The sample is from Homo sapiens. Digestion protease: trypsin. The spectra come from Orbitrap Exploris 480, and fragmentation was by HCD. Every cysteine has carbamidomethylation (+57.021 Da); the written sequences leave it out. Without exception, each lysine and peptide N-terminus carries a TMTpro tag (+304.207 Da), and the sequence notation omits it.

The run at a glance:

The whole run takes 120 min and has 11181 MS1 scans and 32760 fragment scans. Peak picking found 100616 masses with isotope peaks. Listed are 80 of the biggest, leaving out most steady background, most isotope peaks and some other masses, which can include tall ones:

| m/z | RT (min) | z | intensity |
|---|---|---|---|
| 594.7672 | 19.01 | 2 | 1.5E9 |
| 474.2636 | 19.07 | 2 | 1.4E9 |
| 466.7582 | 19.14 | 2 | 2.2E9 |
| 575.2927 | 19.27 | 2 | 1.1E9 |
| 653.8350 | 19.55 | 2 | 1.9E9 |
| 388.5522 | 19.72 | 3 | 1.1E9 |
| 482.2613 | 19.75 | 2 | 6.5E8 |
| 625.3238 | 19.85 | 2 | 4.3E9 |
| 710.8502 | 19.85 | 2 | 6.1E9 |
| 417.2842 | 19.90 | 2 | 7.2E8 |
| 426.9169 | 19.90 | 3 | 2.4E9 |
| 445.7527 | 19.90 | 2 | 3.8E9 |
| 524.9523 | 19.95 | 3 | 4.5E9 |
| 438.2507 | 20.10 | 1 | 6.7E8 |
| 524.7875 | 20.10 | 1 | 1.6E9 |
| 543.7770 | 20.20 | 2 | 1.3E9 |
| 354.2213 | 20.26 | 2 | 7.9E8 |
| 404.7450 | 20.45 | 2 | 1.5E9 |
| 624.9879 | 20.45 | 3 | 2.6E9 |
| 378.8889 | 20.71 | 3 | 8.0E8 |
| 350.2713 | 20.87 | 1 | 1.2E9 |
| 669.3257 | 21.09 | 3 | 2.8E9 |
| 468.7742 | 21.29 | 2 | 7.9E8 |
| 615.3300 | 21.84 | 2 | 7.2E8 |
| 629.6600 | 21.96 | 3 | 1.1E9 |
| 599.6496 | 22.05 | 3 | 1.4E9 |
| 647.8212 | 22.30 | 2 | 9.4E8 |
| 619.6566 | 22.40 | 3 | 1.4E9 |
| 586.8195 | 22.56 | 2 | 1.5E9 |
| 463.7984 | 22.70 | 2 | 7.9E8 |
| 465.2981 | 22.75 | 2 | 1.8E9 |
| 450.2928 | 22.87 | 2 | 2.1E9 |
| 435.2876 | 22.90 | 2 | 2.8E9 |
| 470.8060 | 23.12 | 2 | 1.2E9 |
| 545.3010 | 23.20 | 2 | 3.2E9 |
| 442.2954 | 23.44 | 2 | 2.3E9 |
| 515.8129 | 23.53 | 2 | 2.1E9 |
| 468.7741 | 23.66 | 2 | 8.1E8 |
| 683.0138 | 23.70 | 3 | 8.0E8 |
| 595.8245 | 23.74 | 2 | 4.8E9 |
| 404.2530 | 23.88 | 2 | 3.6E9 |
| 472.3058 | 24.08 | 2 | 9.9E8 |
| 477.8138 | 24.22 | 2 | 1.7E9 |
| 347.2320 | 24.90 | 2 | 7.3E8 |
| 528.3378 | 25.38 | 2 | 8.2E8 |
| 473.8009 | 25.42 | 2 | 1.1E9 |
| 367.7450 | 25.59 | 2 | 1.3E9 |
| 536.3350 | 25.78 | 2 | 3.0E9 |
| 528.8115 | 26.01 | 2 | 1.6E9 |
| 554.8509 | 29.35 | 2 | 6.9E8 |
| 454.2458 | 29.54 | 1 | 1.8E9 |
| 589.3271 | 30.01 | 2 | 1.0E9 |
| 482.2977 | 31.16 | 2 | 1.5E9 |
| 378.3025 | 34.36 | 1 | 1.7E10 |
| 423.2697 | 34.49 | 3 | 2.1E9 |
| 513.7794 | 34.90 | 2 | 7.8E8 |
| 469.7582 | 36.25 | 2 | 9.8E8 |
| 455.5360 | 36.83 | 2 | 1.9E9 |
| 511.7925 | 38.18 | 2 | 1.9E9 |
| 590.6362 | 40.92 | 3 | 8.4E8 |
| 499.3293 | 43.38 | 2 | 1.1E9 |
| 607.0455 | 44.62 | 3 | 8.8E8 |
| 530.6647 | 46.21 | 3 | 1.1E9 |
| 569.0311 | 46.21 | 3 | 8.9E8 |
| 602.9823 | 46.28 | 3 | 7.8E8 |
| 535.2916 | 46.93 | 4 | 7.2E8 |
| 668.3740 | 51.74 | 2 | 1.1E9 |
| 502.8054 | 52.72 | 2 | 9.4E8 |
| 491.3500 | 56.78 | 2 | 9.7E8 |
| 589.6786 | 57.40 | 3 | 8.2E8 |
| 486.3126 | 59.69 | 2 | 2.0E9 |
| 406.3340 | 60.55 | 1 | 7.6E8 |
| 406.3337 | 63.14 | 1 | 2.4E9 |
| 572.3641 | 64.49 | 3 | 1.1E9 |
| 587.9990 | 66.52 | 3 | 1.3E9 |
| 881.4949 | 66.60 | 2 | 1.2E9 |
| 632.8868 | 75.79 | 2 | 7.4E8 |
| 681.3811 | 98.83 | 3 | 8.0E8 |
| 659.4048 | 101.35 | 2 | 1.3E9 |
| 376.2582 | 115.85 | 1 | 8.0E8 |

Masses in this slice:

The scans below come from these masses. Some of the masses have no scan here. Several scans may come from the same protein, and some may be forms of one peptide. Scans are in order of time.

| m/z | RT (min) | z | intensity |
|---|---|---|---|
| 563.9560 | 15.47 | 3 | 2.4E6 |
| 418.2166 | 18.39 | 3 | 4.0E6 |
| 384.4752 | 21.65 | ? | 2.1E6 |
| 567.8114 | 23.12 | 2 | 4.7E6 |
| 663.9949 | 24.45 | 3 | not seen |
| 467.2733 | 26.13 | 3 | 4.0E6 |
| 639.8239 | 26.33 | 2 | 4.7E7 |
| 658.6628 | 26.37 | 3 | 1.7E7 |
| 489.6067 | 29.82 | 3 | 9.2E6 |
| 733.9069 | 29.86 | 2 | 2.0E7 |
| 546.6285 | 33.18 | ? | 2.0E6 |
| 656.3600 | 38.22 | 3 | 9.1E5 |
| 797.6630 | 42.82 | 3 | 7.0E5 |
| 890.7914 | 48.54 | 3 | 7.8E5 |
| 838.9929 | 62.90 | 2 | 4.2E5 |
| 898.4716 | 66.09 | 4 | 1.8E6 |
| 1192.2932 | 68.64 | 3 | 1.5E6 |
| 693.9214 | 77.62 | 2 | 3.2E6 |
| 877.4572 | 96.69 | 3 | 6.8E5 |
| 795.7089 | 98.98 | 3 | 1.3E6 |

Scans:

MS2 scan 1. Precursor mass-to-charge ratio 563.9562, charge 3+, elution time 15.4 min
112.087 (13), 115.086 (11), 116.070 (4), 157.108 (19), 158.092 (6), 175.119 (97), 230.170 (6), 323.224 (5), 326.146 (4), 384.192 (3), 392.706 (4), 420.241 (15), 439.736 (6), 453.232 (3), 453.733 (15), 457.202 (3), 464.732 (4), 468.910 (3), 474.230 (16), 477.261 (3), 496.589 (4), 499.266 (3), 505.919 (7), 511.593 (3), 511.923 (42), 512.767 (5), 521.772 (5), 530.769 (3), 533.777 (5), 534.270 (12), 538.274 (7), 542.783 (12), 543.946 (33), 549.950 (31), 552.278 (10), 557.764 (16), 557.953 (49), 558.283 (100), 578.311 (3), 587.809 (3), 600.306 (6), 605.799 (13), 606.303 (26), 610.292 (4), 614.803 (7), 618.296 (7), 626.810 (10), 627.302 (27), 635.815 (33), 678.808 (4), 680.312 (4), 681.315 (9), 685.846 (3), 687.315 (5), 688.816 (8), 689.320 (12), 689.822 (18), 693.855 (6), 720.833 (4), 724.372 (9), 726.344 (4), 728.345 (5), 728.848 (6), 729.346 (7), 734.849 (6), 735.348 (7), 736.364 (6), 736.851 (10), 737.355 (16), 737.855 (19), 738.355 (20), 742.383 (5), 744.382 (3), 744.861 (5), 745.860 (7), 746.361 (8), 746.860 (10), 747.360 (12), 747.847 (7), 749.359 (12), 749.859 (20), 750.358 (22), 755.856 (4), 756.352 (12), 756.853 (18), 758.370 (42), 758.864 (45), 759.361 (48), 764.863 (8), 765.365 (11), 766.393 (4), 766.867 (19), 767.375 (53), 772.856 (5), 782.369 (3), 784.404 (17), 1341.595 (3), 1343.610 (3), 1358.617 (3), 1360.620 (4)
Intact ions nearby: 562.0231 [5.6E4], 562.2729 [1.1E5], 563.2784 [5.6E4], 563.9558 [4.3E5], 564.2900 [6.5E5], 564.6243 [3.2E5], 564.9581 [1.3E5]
Peak labels:
m/z 175.119: y1 +R
m/z 474.230: y4 +P(ox)GE
m/z 784.404: y7 +PGR
m/z 392.706: y7++
m/z 499.266: y9++ +GR
m/z 542.783: y10++ +S
m/z 635.815: y12++ +GE
m/z 420.241: b1 +D
m/z 477.261: b2 +G
m/z 606.303: b3 +E
m/z 750.358: b5 +SG
m/z 453.733: b6++ +R
m/z 530.769: b8++ +PG
m/z 693.855: b11++ +RP(ox)G
m/z 758.370: b12++ +E
m/z 157.108: y1-H2O
m/z 158.092: y1-NH3
m/z 457.202: y4-NH3
m/z 766.393: y7-H2O
m/z 767.375: y7-NH3
m/z 384.192: y7-NH3++
m/z 533.777: y10-H2O++
m/z 534.270: y10-NH3++
m/z 626.810: y12-H2O++
m/z 627.302: y12-NH3++
m/z 600.306: b9-NH3++
m/z 749.859: b12-NH3++
m/z 578.311: a3
m/z 557.953: precursor-H2O+++
m/z 558.283: precursor-NH3+++
m/z 610.292: PGRP(ox)GE internal
m/z 112.087: imm R-NH3
Best candidate: DGESGRPGRP(ox)GER
Confidence: 0.75
Source protein: Collagen alpha-1(III) chain (COL3A1, P02461), if the peptide is right

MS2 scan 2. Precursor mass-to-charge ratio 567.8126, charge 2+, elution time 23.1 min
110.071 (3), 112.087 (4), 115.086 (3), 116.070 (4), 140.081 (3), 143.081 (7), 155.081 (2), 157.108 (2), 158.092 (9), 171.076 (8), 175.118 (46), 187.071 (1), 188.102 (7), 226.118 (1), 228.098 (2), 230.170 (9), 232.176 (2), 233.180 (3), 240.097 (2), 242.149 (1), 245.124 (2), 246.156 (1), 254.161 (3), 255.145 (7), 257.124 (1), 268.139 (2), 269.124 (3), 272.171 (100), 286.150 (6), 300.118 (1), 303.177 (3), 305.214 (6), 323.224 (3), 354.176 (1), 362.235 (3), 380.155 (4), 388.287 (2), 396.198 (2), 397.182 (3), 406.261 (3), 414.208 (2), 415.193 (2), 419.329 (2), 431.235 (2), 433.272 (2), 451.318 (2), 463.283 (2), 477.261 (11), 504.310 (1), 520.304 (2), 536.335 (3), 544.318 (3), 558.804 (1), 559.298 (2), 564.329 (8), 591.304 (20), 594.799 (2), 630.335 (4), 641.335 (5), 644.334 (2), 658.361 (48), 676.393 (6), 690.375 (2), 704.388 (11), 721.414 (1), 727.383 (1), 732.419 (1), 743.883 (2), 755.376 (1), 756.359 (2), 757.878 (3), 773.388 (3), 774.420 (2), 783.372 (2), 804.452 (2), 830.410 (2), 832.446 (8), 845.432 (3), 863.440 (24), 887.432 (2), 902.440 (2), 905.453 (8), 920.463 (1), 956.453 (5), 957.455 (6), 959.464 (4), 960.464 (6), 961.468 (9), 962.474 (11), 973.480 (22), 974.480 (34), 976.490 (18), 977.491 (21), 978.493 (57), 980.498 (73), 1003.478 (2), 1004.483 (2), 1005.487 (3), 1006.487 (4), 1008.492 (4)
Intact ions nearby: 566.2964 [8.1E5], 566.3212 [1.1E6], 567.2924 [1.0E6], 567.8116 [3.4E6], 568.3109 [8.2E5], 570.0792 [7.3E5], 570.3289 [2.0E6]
Peak labels:
m/z 175.118: y1 +R
m/z 303.177: y2 +Q
m/z 431.235: y3 +Q
m/z 544.318: y4 +L
m/z 658.361: y5 +N
m/z 773.388: y6 +D
m/z 362.235: b1 +G
m/z 477.261: b2 +D
m/z 591.304: b3 +N
m/z 704.388: b4 +L
m/z 832.446: b5 +Q
m/z 157.108: y1-H2O
m/z 158.092: y1-NH3
m/z 286.150: y2-NH3
m/z 414.208: y3-NH3
m/z 641.335: y5-NH3
m/z 755.376: y6-H2O
m/z 756.359: y6-NH3
m/z 676.393: a4
m/z 804.452: a5
m/z 558.804: precursor-H2O++
m/z 559.298: precursor-NH3++
m/z 112.087: imm R-NH3
m/z 305.214: intact tag
Best candidate: GDNLQQR
Confidence: 0.99
Source protein: Dystrophin (DMD, P11532)

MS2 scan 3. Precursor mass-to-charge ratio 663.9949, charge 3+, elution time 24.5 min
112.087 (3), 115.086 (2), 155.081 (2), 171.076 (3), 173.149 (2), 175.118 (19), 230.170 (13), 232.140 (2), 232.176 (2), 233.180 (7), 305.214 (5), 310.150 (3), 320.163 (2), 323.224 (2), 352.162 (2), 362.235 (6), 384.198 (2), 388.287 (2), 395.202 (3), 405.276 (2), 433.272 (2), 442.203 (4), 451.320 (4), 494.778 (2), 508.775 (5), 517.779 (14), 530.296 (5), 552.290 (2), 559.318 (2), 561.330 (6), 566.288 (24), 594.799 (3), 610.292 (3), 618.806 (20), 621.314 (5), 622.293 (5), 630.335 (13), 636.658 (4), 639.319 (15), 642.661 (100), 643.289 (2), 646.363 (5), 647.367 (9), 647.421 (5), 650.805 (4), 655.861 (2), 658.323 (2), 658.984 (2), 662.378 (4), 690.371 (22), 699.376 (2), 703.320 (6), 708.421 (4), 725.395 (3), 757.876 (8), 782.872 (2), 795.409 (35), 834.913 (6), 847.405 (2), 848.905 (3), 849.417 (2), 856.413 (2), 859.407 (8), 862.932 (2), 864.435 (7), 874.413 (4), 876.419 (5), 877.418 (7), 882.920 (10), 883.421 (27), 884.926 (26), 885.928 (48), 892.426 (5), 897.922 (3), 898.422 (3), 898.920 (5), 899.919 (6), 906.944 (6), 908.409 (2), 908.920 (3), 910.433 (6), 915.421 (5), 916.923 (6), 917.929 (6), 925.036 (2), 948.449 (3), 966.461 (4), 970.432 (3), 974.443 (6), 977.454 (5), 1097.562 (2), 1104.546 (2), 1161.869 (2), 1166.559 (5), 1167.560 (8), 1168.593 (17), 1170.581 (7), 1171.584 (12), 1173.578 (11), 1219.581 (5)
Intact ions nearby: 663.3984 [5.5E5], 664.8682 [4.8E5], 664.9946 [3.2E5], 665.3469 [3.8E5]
Peak labels:
m/z 175.118: y1 +R
m/z 703.320: y7
m/z 352.162: y7++
m/z 859.407: y9 +GV
m/z 650.805: y13++
m/z 362.235: b1 +G
m/z 433.272: b2 +A
m/z 561.330: b4 +AG
m/z 690.371: b5 +E
m/z 508.775: b8++ +P(ox)GR
m/z 566.288: b9++ +D
m/z 594.799: b10++ +G
m/z 757.876: b14++
m/z 1170.581: b10-H2O
m/z 899.919: b17-NH3++
m/z 405.276: a2
m/z 662.378: a5
m/z 658.323: precursor-NH3+++
m/z 112.087: imm R-NH3
m/z 305.214: intact tag
Best candidate: GAAGEP(ox)GRDGVP(ox)GGP(ox)GMR
Confidence: 0.35
Alternatives: GAAGEP(ox)GRDGVP(ox)GGPGM(ox)R [0.30]
The peaks do not settle the modification site.
Source protein: Collagen alpha-1(III) chain (COL3A1, P02461), if the peptide is right

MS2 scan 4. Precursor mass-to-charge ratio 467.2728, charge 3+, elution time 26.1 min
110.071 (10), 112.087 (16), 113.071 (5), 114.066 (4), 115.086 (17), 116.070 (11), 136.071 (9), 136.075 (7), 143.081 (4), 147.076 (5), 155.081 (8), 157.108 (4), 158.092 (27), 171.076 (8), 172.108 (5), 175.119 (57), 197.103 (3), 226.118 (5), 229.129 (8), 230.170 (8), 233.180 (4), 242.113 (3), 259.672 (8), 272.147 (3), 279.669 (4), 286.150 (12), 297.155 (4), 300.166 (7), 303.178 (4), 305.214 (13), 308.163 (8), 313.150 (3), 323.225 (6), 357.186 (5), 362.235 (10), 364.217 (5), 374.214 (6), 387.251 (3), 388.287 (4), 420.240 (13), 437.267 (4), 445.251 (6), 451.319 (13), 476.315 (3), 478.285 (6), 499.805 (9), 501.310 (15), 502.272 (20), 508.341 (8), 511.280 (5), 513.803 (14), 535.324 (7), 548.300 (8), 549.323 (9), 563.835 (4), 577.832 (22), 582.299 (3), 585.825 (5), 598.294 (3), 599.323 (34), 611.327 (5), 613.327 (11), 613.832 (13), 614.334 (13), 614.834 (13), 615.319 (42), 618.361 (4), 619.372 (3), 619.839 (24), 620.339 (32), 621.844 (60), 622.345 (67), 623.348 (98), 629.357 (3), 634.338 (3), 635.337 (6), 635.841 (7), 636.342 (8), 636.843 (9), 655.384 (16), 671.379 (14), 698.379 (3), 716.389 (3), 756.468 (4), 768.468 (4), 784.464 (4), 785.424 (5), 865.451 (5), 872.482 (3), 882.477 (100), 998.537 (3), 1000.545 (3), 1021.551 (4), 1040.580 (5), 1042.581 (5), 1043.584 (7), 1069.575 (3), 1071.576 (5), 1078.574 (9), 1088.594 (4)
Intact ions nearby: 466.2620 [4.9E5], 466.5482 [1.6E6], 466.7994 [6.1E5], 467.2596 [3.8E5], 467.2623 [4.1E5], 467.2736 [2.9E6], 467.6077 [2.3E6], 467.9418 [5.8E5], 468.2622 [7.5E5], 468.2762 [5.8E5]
Peak labels:
m/z 175.119: y1 +R
m/z 303.178: y3 +GA
m/z 374.214: y4 +A
m/z 445.251: y5 +A
m/z 502.272: y6 +G
m/z 615.319: y7 +P(ox)
m/z 308.163: y7++
m/z 785.424: y9 +GL
m/z 882.477: y10 +P
m/z 362.235: b1 +G
m/z 259.672: b2++ +R
m/z 478.285: b7++
m/z 513.803: b8++ +A
m/z 549.323: b9++ +A
m/z 577.832: b10++ +G
m/z 157.108: y1-H2O
m/z 158.092: y1-NH3
m/z 229.129: y2-NH3
m/z 286.150: y3-NH3
m/z 357.186: y4-NH3
m/z 598.294: y7-NH3
m/z 865.451: y10-NH3
m/z 1021.551: y11-NH3
m/z 511.280: y11-NH3++
m/z 501.310: b2-NH3
m/z 655.384: b4-NH3
m/z 768.468: b5-NH3
m/z 242.113: P(ox)GA internal
m/z 313.150: P(ox)GAA internal
m/z 112.087: imm R-NH3
m/z 305.214: intact tag
Best candidate: GRPGLP(ox)GAAGAR
Confidence: 0.75
Source protein: Collagen alpha-1(III) chain (COL3A1, P02461), if the peptide is right

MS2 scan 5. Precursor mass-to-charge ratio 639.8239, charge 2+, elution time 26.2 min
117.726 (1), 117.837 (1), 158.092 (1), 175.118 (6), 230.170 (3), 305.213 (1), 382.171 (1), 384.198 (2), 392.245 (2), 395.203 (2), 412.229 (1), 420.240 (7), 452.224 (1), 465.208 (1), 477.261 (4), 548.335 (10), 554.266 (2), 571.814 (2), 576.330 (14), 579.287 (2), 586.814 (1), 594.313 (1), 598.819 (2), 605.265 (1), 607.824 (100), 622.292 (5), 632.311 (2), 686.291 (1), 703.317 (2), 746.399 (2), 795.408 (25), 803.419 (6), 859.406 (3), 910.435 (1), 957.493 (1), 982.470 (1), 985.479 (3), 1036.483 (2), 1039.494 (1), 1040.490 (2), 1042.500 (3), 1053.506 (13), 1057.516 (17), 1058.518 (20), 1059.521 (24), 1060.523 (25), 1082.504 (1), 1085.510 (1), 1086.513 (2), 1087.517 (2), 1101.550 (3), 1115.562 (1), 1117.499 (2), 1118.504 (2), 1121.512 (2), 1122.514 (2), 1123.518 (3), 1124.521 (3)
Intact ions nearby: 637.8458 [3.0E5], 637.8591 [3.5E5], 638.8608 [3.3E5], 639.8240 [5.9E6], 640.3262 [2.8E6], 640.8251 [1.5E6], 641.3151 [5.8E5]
Peak labels:
m/z 175.118: y1 +R
m/z 703.317: y7
m/z 859.406: y9 +GV
m/z 420.240: b1 +D
m/z 477.261: b2 +G
m/z 576.330: b3 +V
m/z 746.399: b5 +P(ox)G
m/z 803.419: b6 +G
m/z 957.493: b8 +PG
m/z 158.092: y1-NH3
m/z 412.229: y4-CH4SO
m/z 686.291: y7-NH3
m/z 795.408: y9-CH4SO
m/z 1086.513: b9-H2O
m/z 392.245: a1
m/z 548.335: a3
m/z 607.824: precursor-CH4SO++
m/z 305.213: intact tag
m/z 1087.517: b9-H2O isotope
Best candidate: DGVP(ox)GGPGM(ox)R
Confidence: 0.45
Alternatives: DGVP(ox)GGP(ox)GMR [0.25]
The peaks do not settle the modification site.
Source protein: Collagen alpha-1(III) chain (COL3A1, P02461), if the peptide is right

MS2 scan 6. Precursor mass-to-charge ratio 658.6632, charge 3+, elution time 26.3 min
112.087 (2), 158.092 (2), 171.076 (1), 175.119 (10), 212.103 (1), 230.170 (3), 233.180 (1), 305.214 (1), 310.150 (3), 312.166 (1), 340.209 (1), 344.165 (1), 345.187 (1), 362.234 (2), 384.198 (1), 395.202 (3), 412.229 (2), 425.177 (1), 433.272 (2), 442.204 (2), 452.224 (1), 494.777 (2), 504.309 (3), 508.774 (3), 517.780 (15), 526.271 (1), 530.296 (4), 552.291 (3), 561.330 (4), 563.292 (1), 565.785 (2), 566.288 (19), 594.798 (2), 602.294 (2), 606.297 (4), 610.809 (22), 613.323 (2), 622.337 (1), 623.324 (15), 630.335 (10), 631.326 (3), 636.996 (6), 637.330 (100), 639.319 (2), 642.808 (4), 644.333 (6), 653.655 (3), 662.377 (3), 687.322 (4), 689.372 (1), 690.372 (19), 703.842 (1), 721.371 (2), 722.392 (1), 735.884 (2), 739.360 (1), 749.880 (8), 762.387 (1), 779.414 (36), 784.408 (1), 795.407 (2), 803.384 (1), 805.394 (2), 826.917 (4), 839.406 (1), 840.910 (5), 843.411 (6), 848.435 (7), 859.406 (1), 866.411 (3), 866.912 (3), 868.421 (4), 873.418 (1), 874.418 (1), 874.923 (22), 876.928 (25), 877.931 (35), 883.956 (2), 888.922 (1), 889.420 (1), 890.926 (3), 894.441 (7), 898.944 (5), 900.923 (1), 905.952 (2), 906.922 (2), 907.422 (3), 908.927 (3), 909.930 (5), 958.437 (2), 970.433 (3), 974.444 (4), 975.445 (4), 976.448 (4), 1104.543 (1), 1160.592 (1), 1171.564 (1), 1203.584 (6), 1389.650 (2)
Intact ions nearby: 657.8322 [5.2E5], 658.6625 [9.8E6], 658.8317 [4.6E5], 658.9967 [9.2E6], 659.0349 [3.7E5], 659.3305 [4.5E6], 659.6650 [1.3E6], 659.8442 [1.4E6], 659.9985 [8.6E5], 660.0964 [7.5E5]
Peak labels:
m/z 175.119: y1 +R
m/z 687.322: y7
m/z 344.165: y7++
m/z 843.411: y9 +GV
m/z 958.437: y10 +D
m/z 1171.564: y12 +GR
m/z 642.808: y13++ +P(ox)
m/z 362.234: b1 +G
m/z 433.272: b2 +A
m/z 504.309: b3 +A
m/z 561.330: b4 +G
m/z 690.372: b5 +E
m/z 508.774: b8++ +P(ox)GR
m/z 566.288: b9++ +D
m/z 594.798: b10++ +G
m/z 644.333: b11++ +V
m/z 721.371: b13++ +PG
m/z 749.880: b14++ +G
m/z 826.917: b16++ +PG
m/z 158.092: y1-NH3
m/z 412.229: y4-CH4SO
m/z 526.271: y6-CH4SO
m/z 623.324: y7-CH4SO
m/z 312.166: y7-CH4SO++
m/z 722.392: y8-CH4SO
m/z 779.414: y9-CH4SO
m/z 894.441: y10-CH4SO
m/z 610.809: y13-CH4SO++
m/z 662.377: a5
m/z 637.330: precursor-CH4SO+++
m/z 112.087: imm R-NH3
m/z 305.214: intact tag
Best candidate: GAAGEP(ox)GRDGVPGGPGM(ox)R
Confidence: 0.40
Alternatives: GAAGEP(ox)GRDGVPGGP(ox)GMR [0.30]
The peaks do not settle the modification site.
Source protein: Collagen alpha-1(III) chain (COL3A1, P02461), if the peptide is right

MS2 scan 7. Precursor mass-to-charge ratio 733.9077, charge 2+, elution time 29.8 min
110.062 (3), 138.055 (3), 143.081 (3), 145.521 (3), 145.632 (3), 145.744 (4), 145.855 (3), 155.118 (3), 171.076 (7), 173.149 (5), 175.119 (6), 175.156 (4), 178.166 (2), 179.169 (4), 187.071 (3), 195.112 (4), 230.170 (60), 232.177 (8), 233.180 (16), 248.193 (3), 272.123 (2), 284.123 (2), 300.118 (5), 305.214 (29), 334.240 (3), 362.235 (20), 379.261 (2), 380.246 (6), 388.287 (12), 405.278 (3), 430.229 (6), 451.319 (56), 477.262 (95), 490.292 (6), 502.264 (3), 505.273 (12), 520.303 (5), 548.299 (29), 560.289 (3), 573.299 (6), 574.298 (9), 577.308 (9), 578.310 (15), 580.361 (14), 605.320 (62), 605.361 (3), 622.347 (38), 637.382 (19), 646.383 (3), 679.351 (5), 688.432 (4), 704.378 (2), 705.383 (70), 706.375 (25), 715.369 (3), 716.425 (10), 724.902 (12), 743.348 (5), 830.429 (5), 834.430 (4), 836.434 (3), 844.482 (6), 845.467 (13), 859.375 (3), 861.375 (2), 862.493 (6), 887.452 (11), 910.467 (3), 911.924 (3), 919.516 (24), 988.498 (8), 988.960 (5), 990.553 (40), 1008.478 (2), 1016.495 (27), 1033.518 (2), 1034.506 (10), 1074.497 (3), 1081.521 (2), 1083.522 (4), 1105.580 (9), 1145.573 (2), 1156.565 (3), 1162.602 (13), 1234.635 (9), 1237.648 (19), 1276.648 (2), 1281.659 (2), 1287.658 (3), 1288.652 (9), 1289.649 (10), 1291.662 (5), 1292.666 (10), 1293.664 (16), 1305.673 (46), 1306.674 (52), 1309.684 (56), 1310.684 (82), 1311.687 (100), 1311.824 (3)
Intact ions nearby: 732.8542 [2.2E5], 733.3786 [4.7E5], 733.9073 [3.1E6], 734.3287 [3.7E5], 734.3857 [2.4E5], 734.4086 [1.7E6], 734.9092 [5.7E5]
Peak labels:
m/z 451.319: y1 +K
m/z 580.361: y2 +E
m/z 637.382: y3 +G
m/z 862.493: y5 +QP
m/z 919.516: y6 +G
m/z 990.553: y7 +A
m/z 1105.580: y8 +D
m/z 362.235: b1 +G
m/z 477.262: b2 +D
m/z 548.299: b3 +A
m/z 605.320: b4 +G
m/z 830.429: b6 +QP
m/z 887.452: b7 +G
m/z 1016.495: b8 +E
m/z 716.425: y4-H2O
m/z 844.482: y5-H2O
m/z 845.467: y5-NH3
m/z 715.369: b5-H2O
m/z 334.240: a1
m/z 520.303: a3
m/z 988.498: a8
m/z 724.902: precursor-H2O++
m/z 284.123: PGE internal
m/z 305.214: intact tag
Best candidate: GDAGQPGEK
Confidence: 0.99
Source protein: Collagen alpha-1(III) chain (COL3A1, P02461)

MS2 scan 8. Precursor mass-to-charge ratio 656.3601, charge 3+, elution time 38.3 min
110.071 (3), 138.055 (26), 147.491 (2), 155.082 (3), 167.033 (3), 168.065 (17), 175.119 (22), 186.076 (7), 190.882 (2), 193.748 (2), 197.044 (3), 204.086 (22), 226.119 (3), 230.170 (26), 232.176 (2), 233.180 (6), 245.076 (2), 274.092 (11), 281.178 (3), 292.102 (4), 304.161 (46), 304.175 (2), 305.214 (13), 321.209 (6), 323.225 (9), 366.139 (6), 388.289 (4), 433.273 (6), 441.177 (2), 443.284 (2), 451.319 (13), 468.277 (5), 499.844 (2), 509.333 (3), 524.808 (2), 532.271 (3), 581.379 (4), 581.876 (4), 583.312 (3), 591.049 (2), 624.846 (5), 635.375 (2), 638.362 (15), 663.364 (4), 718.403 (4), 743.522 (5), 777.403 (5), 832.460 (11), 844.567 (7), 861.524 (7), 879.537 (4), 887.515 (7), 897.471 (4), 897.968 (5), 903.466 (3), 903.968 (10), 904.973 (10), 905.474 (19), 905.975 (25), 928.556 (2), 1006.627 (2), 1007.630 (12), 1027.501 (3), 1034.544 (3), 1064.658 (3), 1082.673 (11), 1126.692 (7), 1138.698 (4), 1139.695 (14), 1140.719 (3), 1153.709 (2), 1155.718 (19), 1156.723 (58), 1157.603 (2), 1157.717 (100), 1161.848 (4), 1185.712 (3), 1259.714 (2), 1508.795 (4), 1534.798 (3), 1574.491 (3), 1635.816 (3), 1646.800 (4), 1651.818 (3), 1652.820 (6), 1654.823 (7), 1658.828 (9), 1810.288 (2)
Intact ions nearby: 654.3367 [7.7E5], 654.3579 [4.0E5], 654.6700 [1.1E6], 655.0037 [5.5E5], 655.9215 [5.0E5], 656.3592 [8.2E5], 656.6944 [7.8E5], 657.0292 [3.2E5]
Peak labels:
m/z 175.119: y1 +R
m/z 304.161: y2 +E
m/z 532.271: y4 +LD
m/z 1534.798: y10
m/z 433.273: b1 +Q
m/z 663.364: b3 +TE
m/z 777.403: b4 +N
m/z 718.403: b7++ +PKE
m/z 832.460: b9++ +LD
m/z 305.214: intact tag
Best candidate: QTENPKELDER
Confidence: 0.70
Source protein: Dystrophin (DMD, P11532), if the peptide is right

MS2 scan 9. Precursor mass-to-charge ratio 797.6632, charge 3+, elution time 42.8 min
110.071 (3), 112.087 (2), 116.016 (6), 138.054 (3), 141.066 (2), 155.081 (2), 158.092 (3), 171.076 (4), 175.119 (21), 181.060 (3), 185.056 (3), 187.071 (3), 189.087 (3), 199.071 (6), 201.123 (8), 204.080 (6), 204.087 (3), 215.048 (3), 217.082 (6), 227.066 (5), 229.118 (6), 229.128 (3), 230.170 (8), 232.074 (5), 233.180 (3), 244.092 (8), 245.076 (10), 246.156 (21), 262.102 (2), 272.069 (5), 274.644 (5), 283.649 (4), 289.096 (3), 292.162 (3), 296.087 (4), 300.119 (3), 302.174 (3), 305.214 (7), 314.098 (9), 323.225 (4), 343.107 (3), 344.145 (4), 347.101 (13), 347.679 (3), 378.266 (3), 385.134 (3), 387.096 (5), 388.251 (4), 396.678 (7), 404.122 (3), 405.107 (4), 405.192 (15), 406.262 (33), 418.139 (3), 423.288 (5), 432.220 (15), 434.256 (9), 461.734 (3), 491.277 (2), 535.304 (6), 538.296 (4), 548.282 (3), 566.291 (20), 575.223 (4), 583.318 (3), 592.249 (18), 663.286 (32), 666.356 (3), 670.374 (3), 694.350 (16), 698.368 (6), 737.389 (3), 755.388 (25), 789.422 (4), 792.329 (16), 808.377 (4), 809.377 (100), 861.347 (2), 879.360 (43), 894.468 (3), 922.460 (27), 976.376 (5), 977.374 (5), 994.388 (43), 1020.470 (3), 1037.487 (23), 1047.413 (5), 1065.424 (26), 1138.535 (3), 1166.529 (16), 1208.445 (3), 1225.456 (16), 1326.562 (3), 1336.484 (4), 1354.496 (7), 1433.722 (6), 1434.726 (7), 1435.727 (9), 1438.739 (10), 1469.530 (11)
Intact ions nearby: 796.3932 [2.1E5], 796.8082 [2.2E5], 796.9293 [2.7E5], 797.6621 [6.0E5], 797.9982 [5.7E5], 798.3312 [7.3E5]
Peak labels:
m/z 175.119: y1 +R
m/z 246.156: y2 +A
m/z 432.220: y4 +GE
m/z 592.249: y5 +C
m/z 663.286: y6 +A
m/z 792.329: y7 +E
m/z 879.360: y8 +S
m/z 994.388: y9 +D
m/z 1065.424: y10 +A
m/z 1225.456: y11 +C
m/z 1354.496: y12 +E
m/z 1469.530: y13 +D
m/z 406.262: b1 +T
m/z 566.291: b2 +C
m/z 694.350: b3 +Q
m/z 809.377: b4 +D
m/z 922.460: b5 +I
m/z 1037.487: b6 +D
m/z 1166.529: b7 +E
m/z 1326.562: b8 +C
m/z 158.092: y1-NH3
m/z 229.128: y2-NH3
m/z 575.223: y5-NH3
m/z 861.347: y8-H2O
m/z 976.376: y9-H2O
m/z 1047.413: y10-H2O
m/z 1336.484: y12-H2O
m/z 548.282: b2-H2O
m/z 378.266: a1
m/z 538.296: a2
m/z 666.356: a3
m/z 894.468: a5
m/z 1138.535: a7
m/z 187.071: AD internal
m/z 189.087: SE-CO internal
m/z 199.071: SE-H2O internal
m/z 201.123: DI-CO internal
m/z 204.080: CA-CO internal
m/z 217.082: SE internal
m/z 227.066: DE-H2O internal
m/z 229.118: DI internal
m/z 232.074: CA internal
m/z 244.092: QD internal
m/z 245.076: DE internal
m/z 289.096: CQ internal
m/z 344.145: DID internal
m/z 347.101: CAD internal
m/z 387.096: DEC-H2O internal
m/z 404.122: CQD internal
m/z 405.107: DEC internal
m/z 418.139: EACG internal
m/z 112.087: imm R-NH3
m/z 305.214: intact tag
m/z 977.374: y9-H2O isotope
Best candidate: TCQDIDECADSEACGEAR
Confidence: 0.99
Source protein: Growth arrest-specific protein 6 (GAS6, Q14393)

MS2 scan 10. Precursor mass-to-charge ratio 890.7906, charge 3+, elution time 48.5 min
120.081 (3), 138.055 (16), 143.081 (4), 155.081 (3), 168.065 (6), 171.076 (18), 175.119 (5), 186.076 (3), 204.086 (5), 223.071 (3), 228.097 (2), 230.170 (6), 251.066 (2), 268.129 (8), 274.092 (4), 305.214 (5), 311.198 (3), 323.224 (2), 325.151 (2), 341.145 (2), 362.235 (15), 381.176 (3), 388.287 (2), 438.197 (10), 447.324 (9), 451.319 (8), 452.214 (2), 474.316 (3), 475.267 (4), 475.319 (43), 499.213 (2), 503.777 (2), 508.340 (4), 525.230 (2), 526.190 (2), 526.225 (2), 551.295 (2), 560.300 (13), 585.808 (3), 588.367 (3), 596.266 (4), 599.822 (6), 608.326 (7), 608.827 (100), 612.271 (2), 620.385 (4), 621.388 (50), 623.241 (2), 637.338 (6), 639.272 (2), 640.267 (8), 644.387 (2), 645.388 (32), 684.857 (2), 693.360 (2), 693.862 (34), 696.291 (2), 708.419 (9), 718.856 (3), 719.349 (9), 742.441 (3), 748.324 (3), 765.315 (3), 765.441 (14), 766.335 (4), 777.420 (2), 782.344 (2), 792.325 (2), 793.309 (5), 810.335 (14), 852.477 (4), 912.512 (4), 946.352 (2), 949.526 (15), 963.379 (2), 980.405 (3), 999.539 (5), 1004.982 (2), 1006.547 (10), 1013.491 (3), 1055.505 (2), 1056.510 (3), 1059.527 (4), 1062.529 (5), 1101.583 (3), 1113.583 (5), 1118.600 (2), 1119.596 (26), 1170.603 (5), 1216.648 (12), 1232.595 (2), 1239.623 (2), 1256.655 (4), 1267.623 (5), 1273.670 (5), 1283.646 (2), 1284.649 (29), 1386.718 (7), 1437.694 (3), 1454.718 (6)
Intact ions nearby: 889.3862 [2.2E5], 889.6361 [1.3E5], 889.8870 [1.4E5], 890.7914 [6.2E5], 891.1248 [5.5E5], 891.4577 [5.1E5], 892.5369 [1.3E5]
Peak labels:
m/z 451.319: y1 +K
m/z 508.340: y2 +G
m/z 621.388: y3 +P(ox)
m/z 311.198: y3++
m/z 708.419: y4 +S
m/z 765.441: y5 +G
m/z 852.477: y6 +S
m/z 949.526: y7 +P
m/z 475.267: y7++
m/z 1006.547: y8 +G
m/z 503.777: y8++
m/z 1119.596: y9 +P(ox)
m/z 560.300: y9++
m/z 1216.648: y10 +P
m/z 608.827: y10++
m/z 1273.670: y11 +G
m/z 637.338: y11++
m/z 1386.718: y12 +P(ox)
m/z 693.862: y12++
m/z 1013.491: y19++
m/z 362.235: b1 +G
m/z 475.319: b2 +L
m/z 588.367: b3 +P(ox)
m/z 645.388: b4 +G
m/z 742.441: b5 +P
m/z 912.512: b7 +P(ox)G
m/z 999.539: b8 +S
m/z 1113.583: b9 +N
m/z 1170.603: b10 +G
m/z 1284.649: b11 +N
m/z 1454.718: b13 +P(ox)G
m/z 1101.583: y9-H2O
m/z 551.295: y9-H2O++
m/z 599.822: y10-H2O++
m/z 684.857: y12-H2O++
m/z 1004.982: y19-NH3++
m/z 1267.623: b11-NH3
m/z 1437.694: b13-NH3
m/z 447.324: a2
m/z 1256.655: a11
m/z 143.081: P(ox)G-CO internal
m/z 155.081: GP internal
m/z 171.076: P(ox)G internal
m/z 228.097: NP(ox) internal
m/z 268.129: P(ox)GP internal
m/z 325.151: GPP(ox)G internal
m/z 381.176: P(ox)GPP(ox) internal
m/z 438.197: P(ox)GPP(ox)G internal
m/z 452.214: PP(ox)GPS internal
m/z 499.213: P(ox)GPSGS internal
m/z 525.230: P(ox)GPP(ox)GS internal
m/z 526.225: PP(ox)GSNG internal
m/z 305.214: intact tag
Best candidate: GLP(ox)GPP(ox)GSNGNP(ox)GPP(ox)GPSGSP(ox)GK
Confidence: 0.75
Source protein: Collagen alpha-1(III) chain (COL3A1, P02461), if the peptide is right

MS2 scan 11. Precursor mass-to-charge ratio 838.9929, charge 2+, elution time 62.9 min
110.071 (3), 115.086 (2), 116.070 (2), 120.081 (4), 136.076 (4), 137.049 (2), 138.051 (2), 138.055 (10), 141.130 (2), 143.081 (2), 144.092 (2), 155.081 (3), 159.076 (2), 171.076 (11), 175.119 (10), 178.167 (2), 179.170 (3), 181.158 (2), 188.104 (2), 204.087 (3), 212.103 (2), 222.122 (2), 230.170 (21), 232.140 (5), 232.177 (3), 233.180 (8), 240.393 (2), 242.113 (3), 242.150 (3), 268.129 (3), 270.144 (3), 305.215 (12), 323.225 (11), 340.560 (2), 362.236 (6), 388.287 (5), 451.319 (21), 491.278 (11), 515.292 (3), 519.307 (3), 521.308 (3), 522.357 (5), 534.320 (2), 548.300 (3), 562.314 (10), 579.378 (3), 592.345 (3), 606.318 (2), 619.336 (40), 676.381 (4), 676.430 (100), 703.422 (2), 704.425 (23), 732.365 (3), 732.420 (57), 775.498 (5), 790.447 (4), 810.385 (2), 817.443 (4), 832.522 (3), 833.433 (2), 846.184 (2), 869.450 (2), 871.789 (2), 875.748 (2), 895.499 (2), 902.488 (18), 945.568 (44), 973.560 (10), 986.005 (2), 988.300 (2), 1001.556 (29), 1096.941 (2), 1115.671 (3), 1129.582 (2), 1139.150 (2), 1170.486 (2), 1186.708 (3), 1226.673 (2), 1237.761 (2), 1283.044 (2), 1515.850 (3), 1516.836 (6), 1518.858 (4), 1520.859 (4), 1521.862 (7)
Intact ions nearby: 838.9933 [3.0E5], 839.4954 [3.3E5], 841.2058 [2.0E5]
Peak labels:
m/z 451.319: y1 +K
m/z 522.357: y2 +A
m/z 579.378: y3 +G
m/z 676.430: y4 +P
m/z 775.498: y5 +V
m/z 832.522: y6 +G
m/z 945.568: y7 +P(ox)
m/z 1115.671: y9 +GI
m/z 1186.708: y10 +A
m/z 362.236: b1 +G
m/z 491.278: b2 +E
m/z 562.314: b3 +A
m/z 619.336: b4 +G
m/z 732.420: b5 +I
m/z 902.488: b7 +P(ox)G
m/z 1001.556: b8 +V
m/z 1226.673: b11 +PGA
m/z 534.320: a3
m/z 704.425: a5
m/z 973.560: a8
m/z 143.081: P(ox)G-CO internal
m/z 155.081: PG internal
m/z 171.076: P(ox)G internal
m/z 242.150: AGI internal
m/z 270.144: P(ox)GV internal
m/z 305.215: intact tag
Best candidate: GEAGIP(ox)GVPGAK
Confidence: 0.90
Source protein: Collagen alpha-1(III) chain (COL3A1, P02461)

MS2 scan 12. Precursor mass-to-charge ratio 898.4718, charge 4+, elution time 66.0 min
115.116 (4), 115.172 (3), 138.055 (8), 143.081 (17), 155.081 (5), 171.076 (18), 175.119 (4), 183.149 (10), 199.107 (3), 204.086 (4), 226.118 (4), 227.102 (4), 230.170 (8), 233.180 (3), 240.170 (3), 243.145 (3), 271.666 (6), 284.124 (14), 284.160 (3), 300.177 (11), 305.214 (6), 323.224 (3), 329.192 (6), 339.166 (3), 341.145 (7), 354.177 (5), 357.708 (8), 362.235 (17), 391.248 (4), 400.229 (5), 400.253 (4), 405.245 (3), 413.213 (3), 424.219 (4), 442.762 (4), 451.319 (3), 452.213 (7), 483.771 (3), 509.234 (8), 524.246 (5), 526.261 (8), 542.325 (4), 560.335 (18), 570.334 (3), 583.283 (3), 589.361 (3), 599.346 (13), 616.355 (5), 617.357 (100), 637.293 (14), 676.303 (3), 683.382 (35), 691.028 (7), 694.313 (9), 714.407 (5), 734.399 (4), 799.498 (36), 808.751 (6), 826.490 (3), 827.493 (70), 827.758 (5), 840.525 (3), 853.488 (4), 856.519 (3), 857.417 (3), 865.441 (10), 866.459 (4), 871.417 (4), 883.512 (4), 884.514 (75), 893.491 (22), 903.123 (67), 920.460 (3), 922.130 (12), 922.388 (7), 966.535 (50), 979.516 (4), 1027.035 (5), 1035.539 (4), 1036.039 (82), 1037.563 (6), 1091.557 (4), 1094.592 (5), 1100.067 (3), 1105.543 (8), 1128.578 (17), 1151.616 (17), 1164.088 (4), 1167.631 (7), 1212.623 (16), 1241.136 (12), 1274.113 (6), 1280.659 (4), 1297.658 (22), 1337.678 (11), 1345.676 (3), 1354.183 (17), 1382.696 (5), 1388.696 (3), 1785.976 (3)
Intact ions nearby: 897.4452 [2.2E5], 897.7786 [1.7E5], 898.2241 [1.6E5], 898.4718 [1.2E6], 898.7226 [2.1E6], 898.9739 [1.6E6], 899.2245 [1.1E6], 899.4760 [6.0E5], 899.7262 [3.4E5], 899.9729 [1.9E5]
Peak labels:
m/z 175.119: y1 +R
m/z 329.192: y3 +GP
m/z 400.229: y4 +A
m/z 570.334: y6 +GI
m/z 683.382: y7 +P(ox)
m/z 853.488: y9 +GL
m/z 966.535: y10 +P(ox)
m/z 483.771: y10++
m/z 1037.563: y11 +A
m/z 1094.592: y12 +G
m/z 1151.616: y13 +G
m/z 1337.678: y15 +GE
m/z 1212.623: y23++
m/z 808.751: y23+++
m/z 1241.136: y24++ +G
m/z 827.758: y24+++
m/z 1297.658: y25++ +P(ox)
m/z 865.441: y25+++
m/z 1354.183: y26++ +P(ox)
m/z 903.123: y26+++
m/z 1382.696: y27++ +G
m/z 922.130: y27+++
m/z 362.235: b1 +G
m/z 560.335: b3 +PT
m/z 617.357: b4 +G
m/z 714.407: b5 +P
m/z 827.493: b6 +I
m/z 884.514: b7 +G
m/z 1167.631: b10 +P(ox)P(ox)G
m/z 1345.676: y26-NH3++
m/z 542.325: b3-H2O
m/z 599.346: b4-H2O
m/z 589.361: a4
m/z 799.498: a6
m/z 856.519: a7
m/z 143.081: GP(ox)-CO internal
m/z 155.081: GP internal
m/z 171.076: GP(ox) internal
m/z 199.107: PT internal
m/z 226.118: AGP internal
m/z 227.102: P(ox)P(ox) internal
m/z 284.124: GP(ox)P(ox) internal
m/z 284.160: IGP(ox) internal
m/z 341.145: GP(ox)P(ox)G internal
m/z 734.399: DKGE internal
m/z 305.214: intact tag
Best candidate: GPTGPIGP(ox)P(ox)GP(ox)AGQP(ox)GDKGEGGAP(ox)GLP(ox)GIAGPR
Confidence: 0.30
Source protein: Collagen alpha-1(III) chain (COL3A1, P02461), if the peptide is right

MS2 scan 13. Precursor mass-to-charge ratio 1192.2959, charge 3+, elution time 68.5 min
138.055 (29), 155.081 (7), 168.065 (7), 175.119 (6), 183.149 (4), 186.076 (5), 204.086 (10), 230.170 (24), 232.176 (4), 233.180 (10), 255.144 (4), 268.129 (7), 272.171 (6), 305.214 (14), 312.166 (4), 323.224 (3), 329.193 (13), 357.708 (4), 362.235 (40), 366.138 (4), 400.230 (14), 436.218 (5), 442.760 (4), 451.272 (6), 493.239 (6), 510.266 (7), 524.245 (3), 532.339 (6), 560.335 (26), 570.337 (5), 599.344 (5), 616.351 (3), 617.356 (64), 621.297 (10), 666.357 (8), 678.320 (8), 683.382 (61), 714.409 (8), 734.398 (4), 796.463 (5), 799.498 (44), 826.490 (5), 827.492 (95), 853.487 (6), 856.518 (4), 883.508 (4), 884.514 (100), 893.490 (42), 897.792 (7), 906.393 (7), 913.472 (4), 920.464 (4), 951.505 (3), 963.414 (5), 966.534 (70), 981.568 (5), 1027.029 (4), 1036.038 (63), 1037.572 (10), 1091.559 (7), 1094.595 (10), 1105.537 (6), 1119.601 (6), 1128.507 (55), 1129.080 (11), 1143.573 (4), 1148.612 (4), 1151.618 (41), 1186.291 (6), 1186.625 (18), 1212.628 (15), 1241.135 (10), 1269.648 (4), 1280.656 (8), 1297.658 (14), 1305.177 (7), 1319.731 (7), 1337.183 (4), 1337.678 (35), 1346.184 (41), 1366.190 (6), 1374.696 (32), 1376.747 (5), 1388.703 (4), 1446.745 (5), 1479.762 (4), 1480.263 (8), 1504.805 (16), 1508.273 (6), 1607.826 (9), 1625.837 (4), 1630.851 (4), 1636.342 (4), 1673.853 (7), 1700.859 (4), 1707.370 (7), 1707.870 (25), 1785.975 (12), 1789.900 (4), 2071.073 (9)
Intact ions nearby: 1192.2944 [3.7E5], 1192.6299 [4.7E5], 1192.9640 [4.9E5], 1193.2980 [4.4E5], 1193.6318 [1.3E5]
Peak labels: no assignments
Best candidate: unassigned

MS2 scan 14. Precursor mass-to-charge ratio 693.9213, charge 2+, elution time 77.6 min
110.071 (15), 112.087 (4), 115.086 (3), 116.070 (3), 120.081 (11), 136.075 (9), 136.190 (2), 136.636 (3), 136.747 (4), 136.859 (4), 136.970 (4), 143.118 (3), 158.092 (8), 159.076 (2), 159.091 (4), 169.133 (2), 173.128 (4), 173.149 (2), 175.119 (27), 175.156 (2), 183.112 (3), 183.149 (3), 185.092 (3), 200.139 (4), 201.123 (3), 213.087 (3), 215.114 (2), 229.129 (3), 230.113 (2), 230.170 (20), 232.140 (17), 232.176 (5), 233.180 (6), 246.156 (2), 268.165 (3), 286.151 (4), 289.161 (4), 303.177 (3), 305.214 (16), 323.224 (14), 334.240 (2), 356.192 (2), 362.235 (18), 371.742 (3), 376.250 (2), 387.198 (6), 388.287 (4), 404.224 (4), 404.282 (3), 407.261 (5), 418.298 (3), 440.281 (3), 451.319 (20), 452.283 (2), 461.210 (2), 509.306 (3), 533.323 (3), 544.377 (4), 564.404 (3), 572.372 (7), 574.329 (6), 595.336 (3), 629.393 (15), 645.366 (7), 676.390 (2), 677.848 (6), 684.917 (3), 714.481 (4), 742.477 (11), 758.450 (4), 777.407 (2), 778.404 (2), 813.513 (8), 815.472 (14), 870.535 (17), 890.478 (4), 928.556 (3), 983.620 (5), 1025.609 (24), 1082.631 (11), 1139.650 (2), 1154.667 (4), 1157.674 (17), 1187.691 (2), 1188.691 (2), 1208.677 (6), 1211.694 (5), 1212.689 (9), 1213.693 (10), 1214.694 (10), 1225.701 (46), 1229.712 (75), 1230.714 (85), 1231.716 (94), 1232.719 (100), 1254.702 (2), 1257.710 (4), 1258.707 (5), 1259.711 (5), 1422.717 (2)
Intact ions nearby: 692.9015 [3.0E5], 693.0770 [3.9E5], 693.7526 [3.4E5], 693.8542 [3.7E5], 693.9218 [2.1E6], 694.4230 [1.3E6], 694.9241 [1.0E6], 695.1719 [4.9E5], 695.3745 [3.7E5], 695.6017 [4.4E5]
Peak labels:
m/z 175.119: y1 +R
m/z 246.156: y2 +A
m/z 303.177: y3 +G
m/z 404.224: y4 +T
m/z 574.329: y6 +GI
m/z 645.366: y7 +A
m/z 758.450: y8 +I
m/z 815.472: y9 +G
m/z 928.556: y10 +L
m/z 1025.609: y11 +P
m/z 362.235: b1 +G
m/z 572.372: b3 +PL
m/z 629.393: b4 +G
m/z 742.477: b5 +I
m/z 813.513: b6 +A
m/z 870.535: b7 +G
m/z 983.620: b8 +I
m/z 158.092: y1-NH3
m/z 229.129: y2-NH3
m/z 286.151: y3-NH3
m/z 387.198: y4-NH3
m/z 334.240: a1
m/z 544.377: a3
m/z 714.481: a5
m/z 684.917: precursor-H2O++
m/z 230.113: TGA internal
m/z 268.165: PLG internal
m/z 452.283: PLGIA internal
m/z 509.306: PLGIAG internal
m/z 112.087: imm R-NH3
m/z 305.214: intact tag
Best candidate: GPLGIAGITGAR
Confidence: 0.99
Source protein: Collagen alpha-1(III) chain (COL3A1, P02461)

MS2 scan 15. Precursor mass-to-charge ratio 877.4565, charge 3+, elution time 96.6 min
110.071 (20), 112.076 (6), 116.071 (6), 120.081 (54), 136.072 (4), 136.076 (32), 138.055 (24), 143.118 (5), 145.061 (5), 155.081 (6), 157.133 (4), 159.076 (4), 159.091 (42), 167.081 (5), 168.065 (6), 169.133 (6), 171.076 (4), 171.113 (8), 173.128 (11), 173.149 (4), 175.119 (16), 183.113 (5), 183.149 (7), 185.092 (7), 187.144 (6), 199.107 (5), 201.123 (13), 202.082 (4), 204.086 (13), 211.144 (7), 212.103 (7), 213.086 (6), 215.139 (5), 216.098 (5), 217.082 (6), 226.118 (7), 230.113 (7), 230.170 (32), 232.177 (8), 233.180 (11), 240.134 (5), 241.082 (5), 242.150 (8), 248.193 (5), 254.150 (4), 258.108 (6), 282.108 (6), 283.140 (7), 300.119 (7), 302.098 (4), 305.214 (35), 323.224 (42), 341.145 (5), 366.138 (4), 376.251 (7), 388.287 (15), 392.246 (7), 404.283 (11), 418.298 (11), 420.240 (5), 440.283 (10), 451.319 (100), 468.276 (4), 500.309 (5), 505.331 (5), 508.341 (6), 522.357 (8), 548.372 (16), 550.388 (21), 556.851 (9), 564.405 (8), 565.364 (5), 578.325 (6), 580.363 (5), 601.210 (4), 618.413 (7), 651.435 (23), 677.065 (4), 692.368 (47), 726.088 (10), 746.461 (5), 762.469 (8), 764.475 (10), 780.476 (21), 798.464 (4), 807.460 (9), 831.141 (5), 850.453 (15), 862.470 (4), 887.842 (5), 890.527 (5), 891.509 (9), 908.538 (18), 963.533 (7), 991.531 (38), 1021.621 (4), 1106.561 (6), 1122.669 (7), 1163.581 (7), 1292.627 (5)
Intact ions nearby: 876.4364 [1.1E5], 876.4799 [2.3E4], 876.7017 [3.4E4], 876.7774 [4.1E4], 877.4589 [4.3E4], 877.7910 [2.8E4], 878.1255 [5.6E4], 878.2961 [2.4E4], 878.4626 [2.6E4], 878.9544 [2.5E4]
Peak labels:
m/z 451.319: y1 +K
m/z 550.388: y2 +V
m/z 651.435: y3 +T
m/z 780.476: y4 +E
m/z 908.538: y5 +Q
m/z 1021.621: y6 +I
m/z 1122.669: y7 +T
m/z 392.246: b1 +S
m/z 578.325: b2 +W
m/z 692.368: b3 +N
m/z 991.531: b5 +WL
m/z 1106.561: b6 +N(deam)
m/z 1163.581: b7 +G
m/z 1292.627: b8 +E
m/z 762.469: y4-H2O
m/z 890.527: y5-H2O
m/z 891.509: y5-NH3
m/z 963.533: a5
m/z 302.098: N(deam)GE internal
m/z 159.091: imm W
m/z 305.214: intact tag
Best candidate: SWNWLN(deam)GEDTTIQETVK
Confidence: 0.99
Source protein: Growth arrest-specific protein 6 (GAS6, Q14393)

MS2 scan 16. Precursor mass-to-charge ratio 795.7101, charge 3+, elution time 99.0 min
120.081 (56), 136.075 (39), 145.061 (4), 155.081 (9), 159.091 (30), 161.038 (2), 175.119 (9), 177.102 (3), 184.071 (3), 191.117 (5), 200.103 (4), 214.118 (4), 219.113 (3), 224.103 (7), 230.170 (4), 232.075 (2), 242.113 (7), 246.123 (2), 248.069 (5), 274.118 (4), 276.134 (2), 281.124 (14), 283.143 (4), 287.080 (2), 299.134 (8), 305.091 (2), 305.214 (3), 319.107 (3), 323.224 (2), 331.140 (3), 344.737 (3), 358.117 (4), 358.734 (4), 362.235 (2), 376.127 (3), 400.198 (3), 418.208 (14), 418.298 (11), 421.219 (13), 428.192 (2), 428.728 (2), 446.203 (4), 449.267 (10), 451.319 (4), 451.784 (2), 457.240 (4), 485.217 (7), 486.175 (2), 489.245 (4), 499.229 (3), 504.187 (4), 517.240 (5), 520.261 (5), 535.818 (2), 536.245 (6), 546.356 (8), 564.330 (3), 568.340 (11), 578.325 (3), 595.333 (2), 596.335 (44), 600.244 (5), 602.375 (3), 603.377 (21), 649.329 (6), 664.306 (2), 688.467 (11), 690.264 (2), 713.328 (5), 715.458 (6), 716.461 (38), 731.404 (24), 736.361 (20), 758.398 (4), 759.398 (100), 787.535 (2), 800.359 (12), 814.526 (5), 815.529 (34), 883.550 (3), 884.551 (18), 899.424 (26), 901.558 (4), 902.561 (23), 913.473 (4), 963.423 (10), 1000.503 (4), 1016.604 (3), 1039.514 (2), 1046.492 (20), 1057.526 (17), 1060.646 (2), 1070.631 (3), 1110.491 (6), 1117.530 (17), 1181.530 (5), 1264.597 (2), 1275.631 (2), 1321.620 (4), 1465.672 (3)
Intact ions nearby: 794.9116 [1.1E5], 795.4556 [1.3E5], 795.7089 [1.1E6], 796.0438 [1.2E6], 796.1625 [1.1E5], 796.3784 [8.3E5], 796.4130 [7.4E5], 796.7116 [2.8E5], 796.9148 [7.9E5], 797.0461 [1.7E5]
Peak labels:
m/z 175.119: y1 +R
m/z 485.217: y3 +YM(ox)
m/z 600.244: y4 +D
m/z 713.328: y5 +L
m/z 800.359: y6 +S
m/z 963.423: y7 +Y
m/z 1110.491: y8 +F
m/z 1181.530: y9 +A
m/z 362.235: b1 +G
m/z 449.267: b2 +S
m/z 596.335: b3 +F
m/z 759.398: b4 +Y
m/z 913.473: b6 +PG
m/z 1000.503: b7 +S
m/z 1057.526: b8 +G
m/z 1275.631: b10 +FA
m/z 421.219: y3-CH4SO
m/z 536.245: y4-CH4SO
m/z 649.329: y5-CH4SO
m/z 736.361: y6-CH4SO
m/z 899.424: y7-CH4SO
m/z 1046.492: y8-CH4SO
m/z 1117.530: y9-CH4SO
m/z 1264.597: y10-CH4SO
m/z 1321.620: y11-CH4SO
m/z 1465.672: y13-CH4SO
m/z 578.325: b3-H2O
m/z 1039.514: b8-H2O
m/z 568.340: a3
m/z 731.404: a4
m/z 224.103: PGS-H2O internal
m/z 242.113: PGS internal
m/z 276.134: GFA internal
m/z 299.134: PGSG internal
m/z 446.203: PGSGF internal
m/z 517.240: PGSGFA internal
m/z 120.081: imm F
m/z 136.075: imm Y
m/z 305.214: intact tag
Best candidate: GSFYPGSGFAFYSLDYM(ox)R
Confidence: 0.99
Source protein: Growth arrest-specific protein 6 (GAS6, Q14393)

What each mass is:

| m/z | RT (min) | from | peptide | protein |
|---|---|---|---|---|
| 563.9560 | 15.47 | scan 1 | DGESGRPGRP(ox)GER (uncertain) | COL3A1, if the peptide is right |
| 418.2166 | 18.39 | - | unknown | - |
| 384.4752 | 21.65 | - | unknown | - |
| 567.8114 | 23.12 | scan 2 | GDNLQQR | DMD |
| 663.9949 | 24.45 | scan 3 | GAAGEP(ox)GRDGVP(ox)GGP(ox)GMR (only a guess) | COL3A1, if the peptide is right |
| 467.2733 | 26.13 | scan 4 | GRPGLP(ox)GAAGAR (uncertain) | COL3A1, if the peptide is right |
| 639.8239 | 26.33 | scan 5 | DGVP(ox)GGPGM(ox)R (only a guess) | COL3A1, if the peptide is right |
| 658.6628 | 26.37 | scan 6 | GAAGEP(ox)GRDGVPGGPGM(ox)R (only a guess) | COL3A1, if the peptide is right |
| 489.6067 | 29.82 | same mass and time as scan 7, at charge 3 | GDAGQPGEK | COL3A1 |
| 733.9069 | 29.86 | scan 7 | GDAGQPGEK | COL3A1 |
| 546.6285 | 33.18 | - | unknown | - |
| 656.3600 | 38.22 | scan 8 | QTENPKELDER (uncertain) | DMD, if the peptide is right |
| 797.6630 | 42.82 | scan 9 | TCQDIDECADSEACGEAR | GAS6 |
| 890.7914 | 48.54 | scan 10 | GLP(ox)GPP(ox)GSNGNP(ox)GPP(ox)GPSGSP(ox)GK (uncertain) | COL3A1, if the peptide is right |
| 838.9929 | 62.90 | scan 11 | GEAGIP(ox)GVPGAK | COL3A1 |
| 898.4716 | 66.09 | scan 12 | GPTGPIGP(ox)P(ox)GP(ox)AGQP(ox)GDKGEGGAP(ox)GLP(ox)GIAGPR (only a guess) | COL3A1, if the peptide is right |
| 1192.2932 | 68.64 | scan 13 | unknown | - |
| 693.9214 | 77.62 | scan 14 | GPLGIAGITGAR | COL3A1 |
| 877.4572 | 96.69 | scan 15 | SWNWLN(deam)GEDTTIQETVK | GAS6 |
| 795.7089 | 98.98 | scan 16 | GSFYPGSGFAFYSLDYM(ox)R | GAS6 |

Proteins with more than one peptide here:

- Scans 7, 11 and 14: 3 peptides of Collagen alpha-1(III) chain (COL3A1, P02461). These scans cover residues 450-461, 924-932 and 945-956 of its 1466 residues. Scans 1, 3, 4, 5, 6, 10 and 12 may belong here too.
- Scans 9, 15 and 16: 3 peptides of Growth arrest-specific protein 6 (GAS6, Q14393). These scans cover residues 194-211, 447-463 and 477-494 of its 678 residues.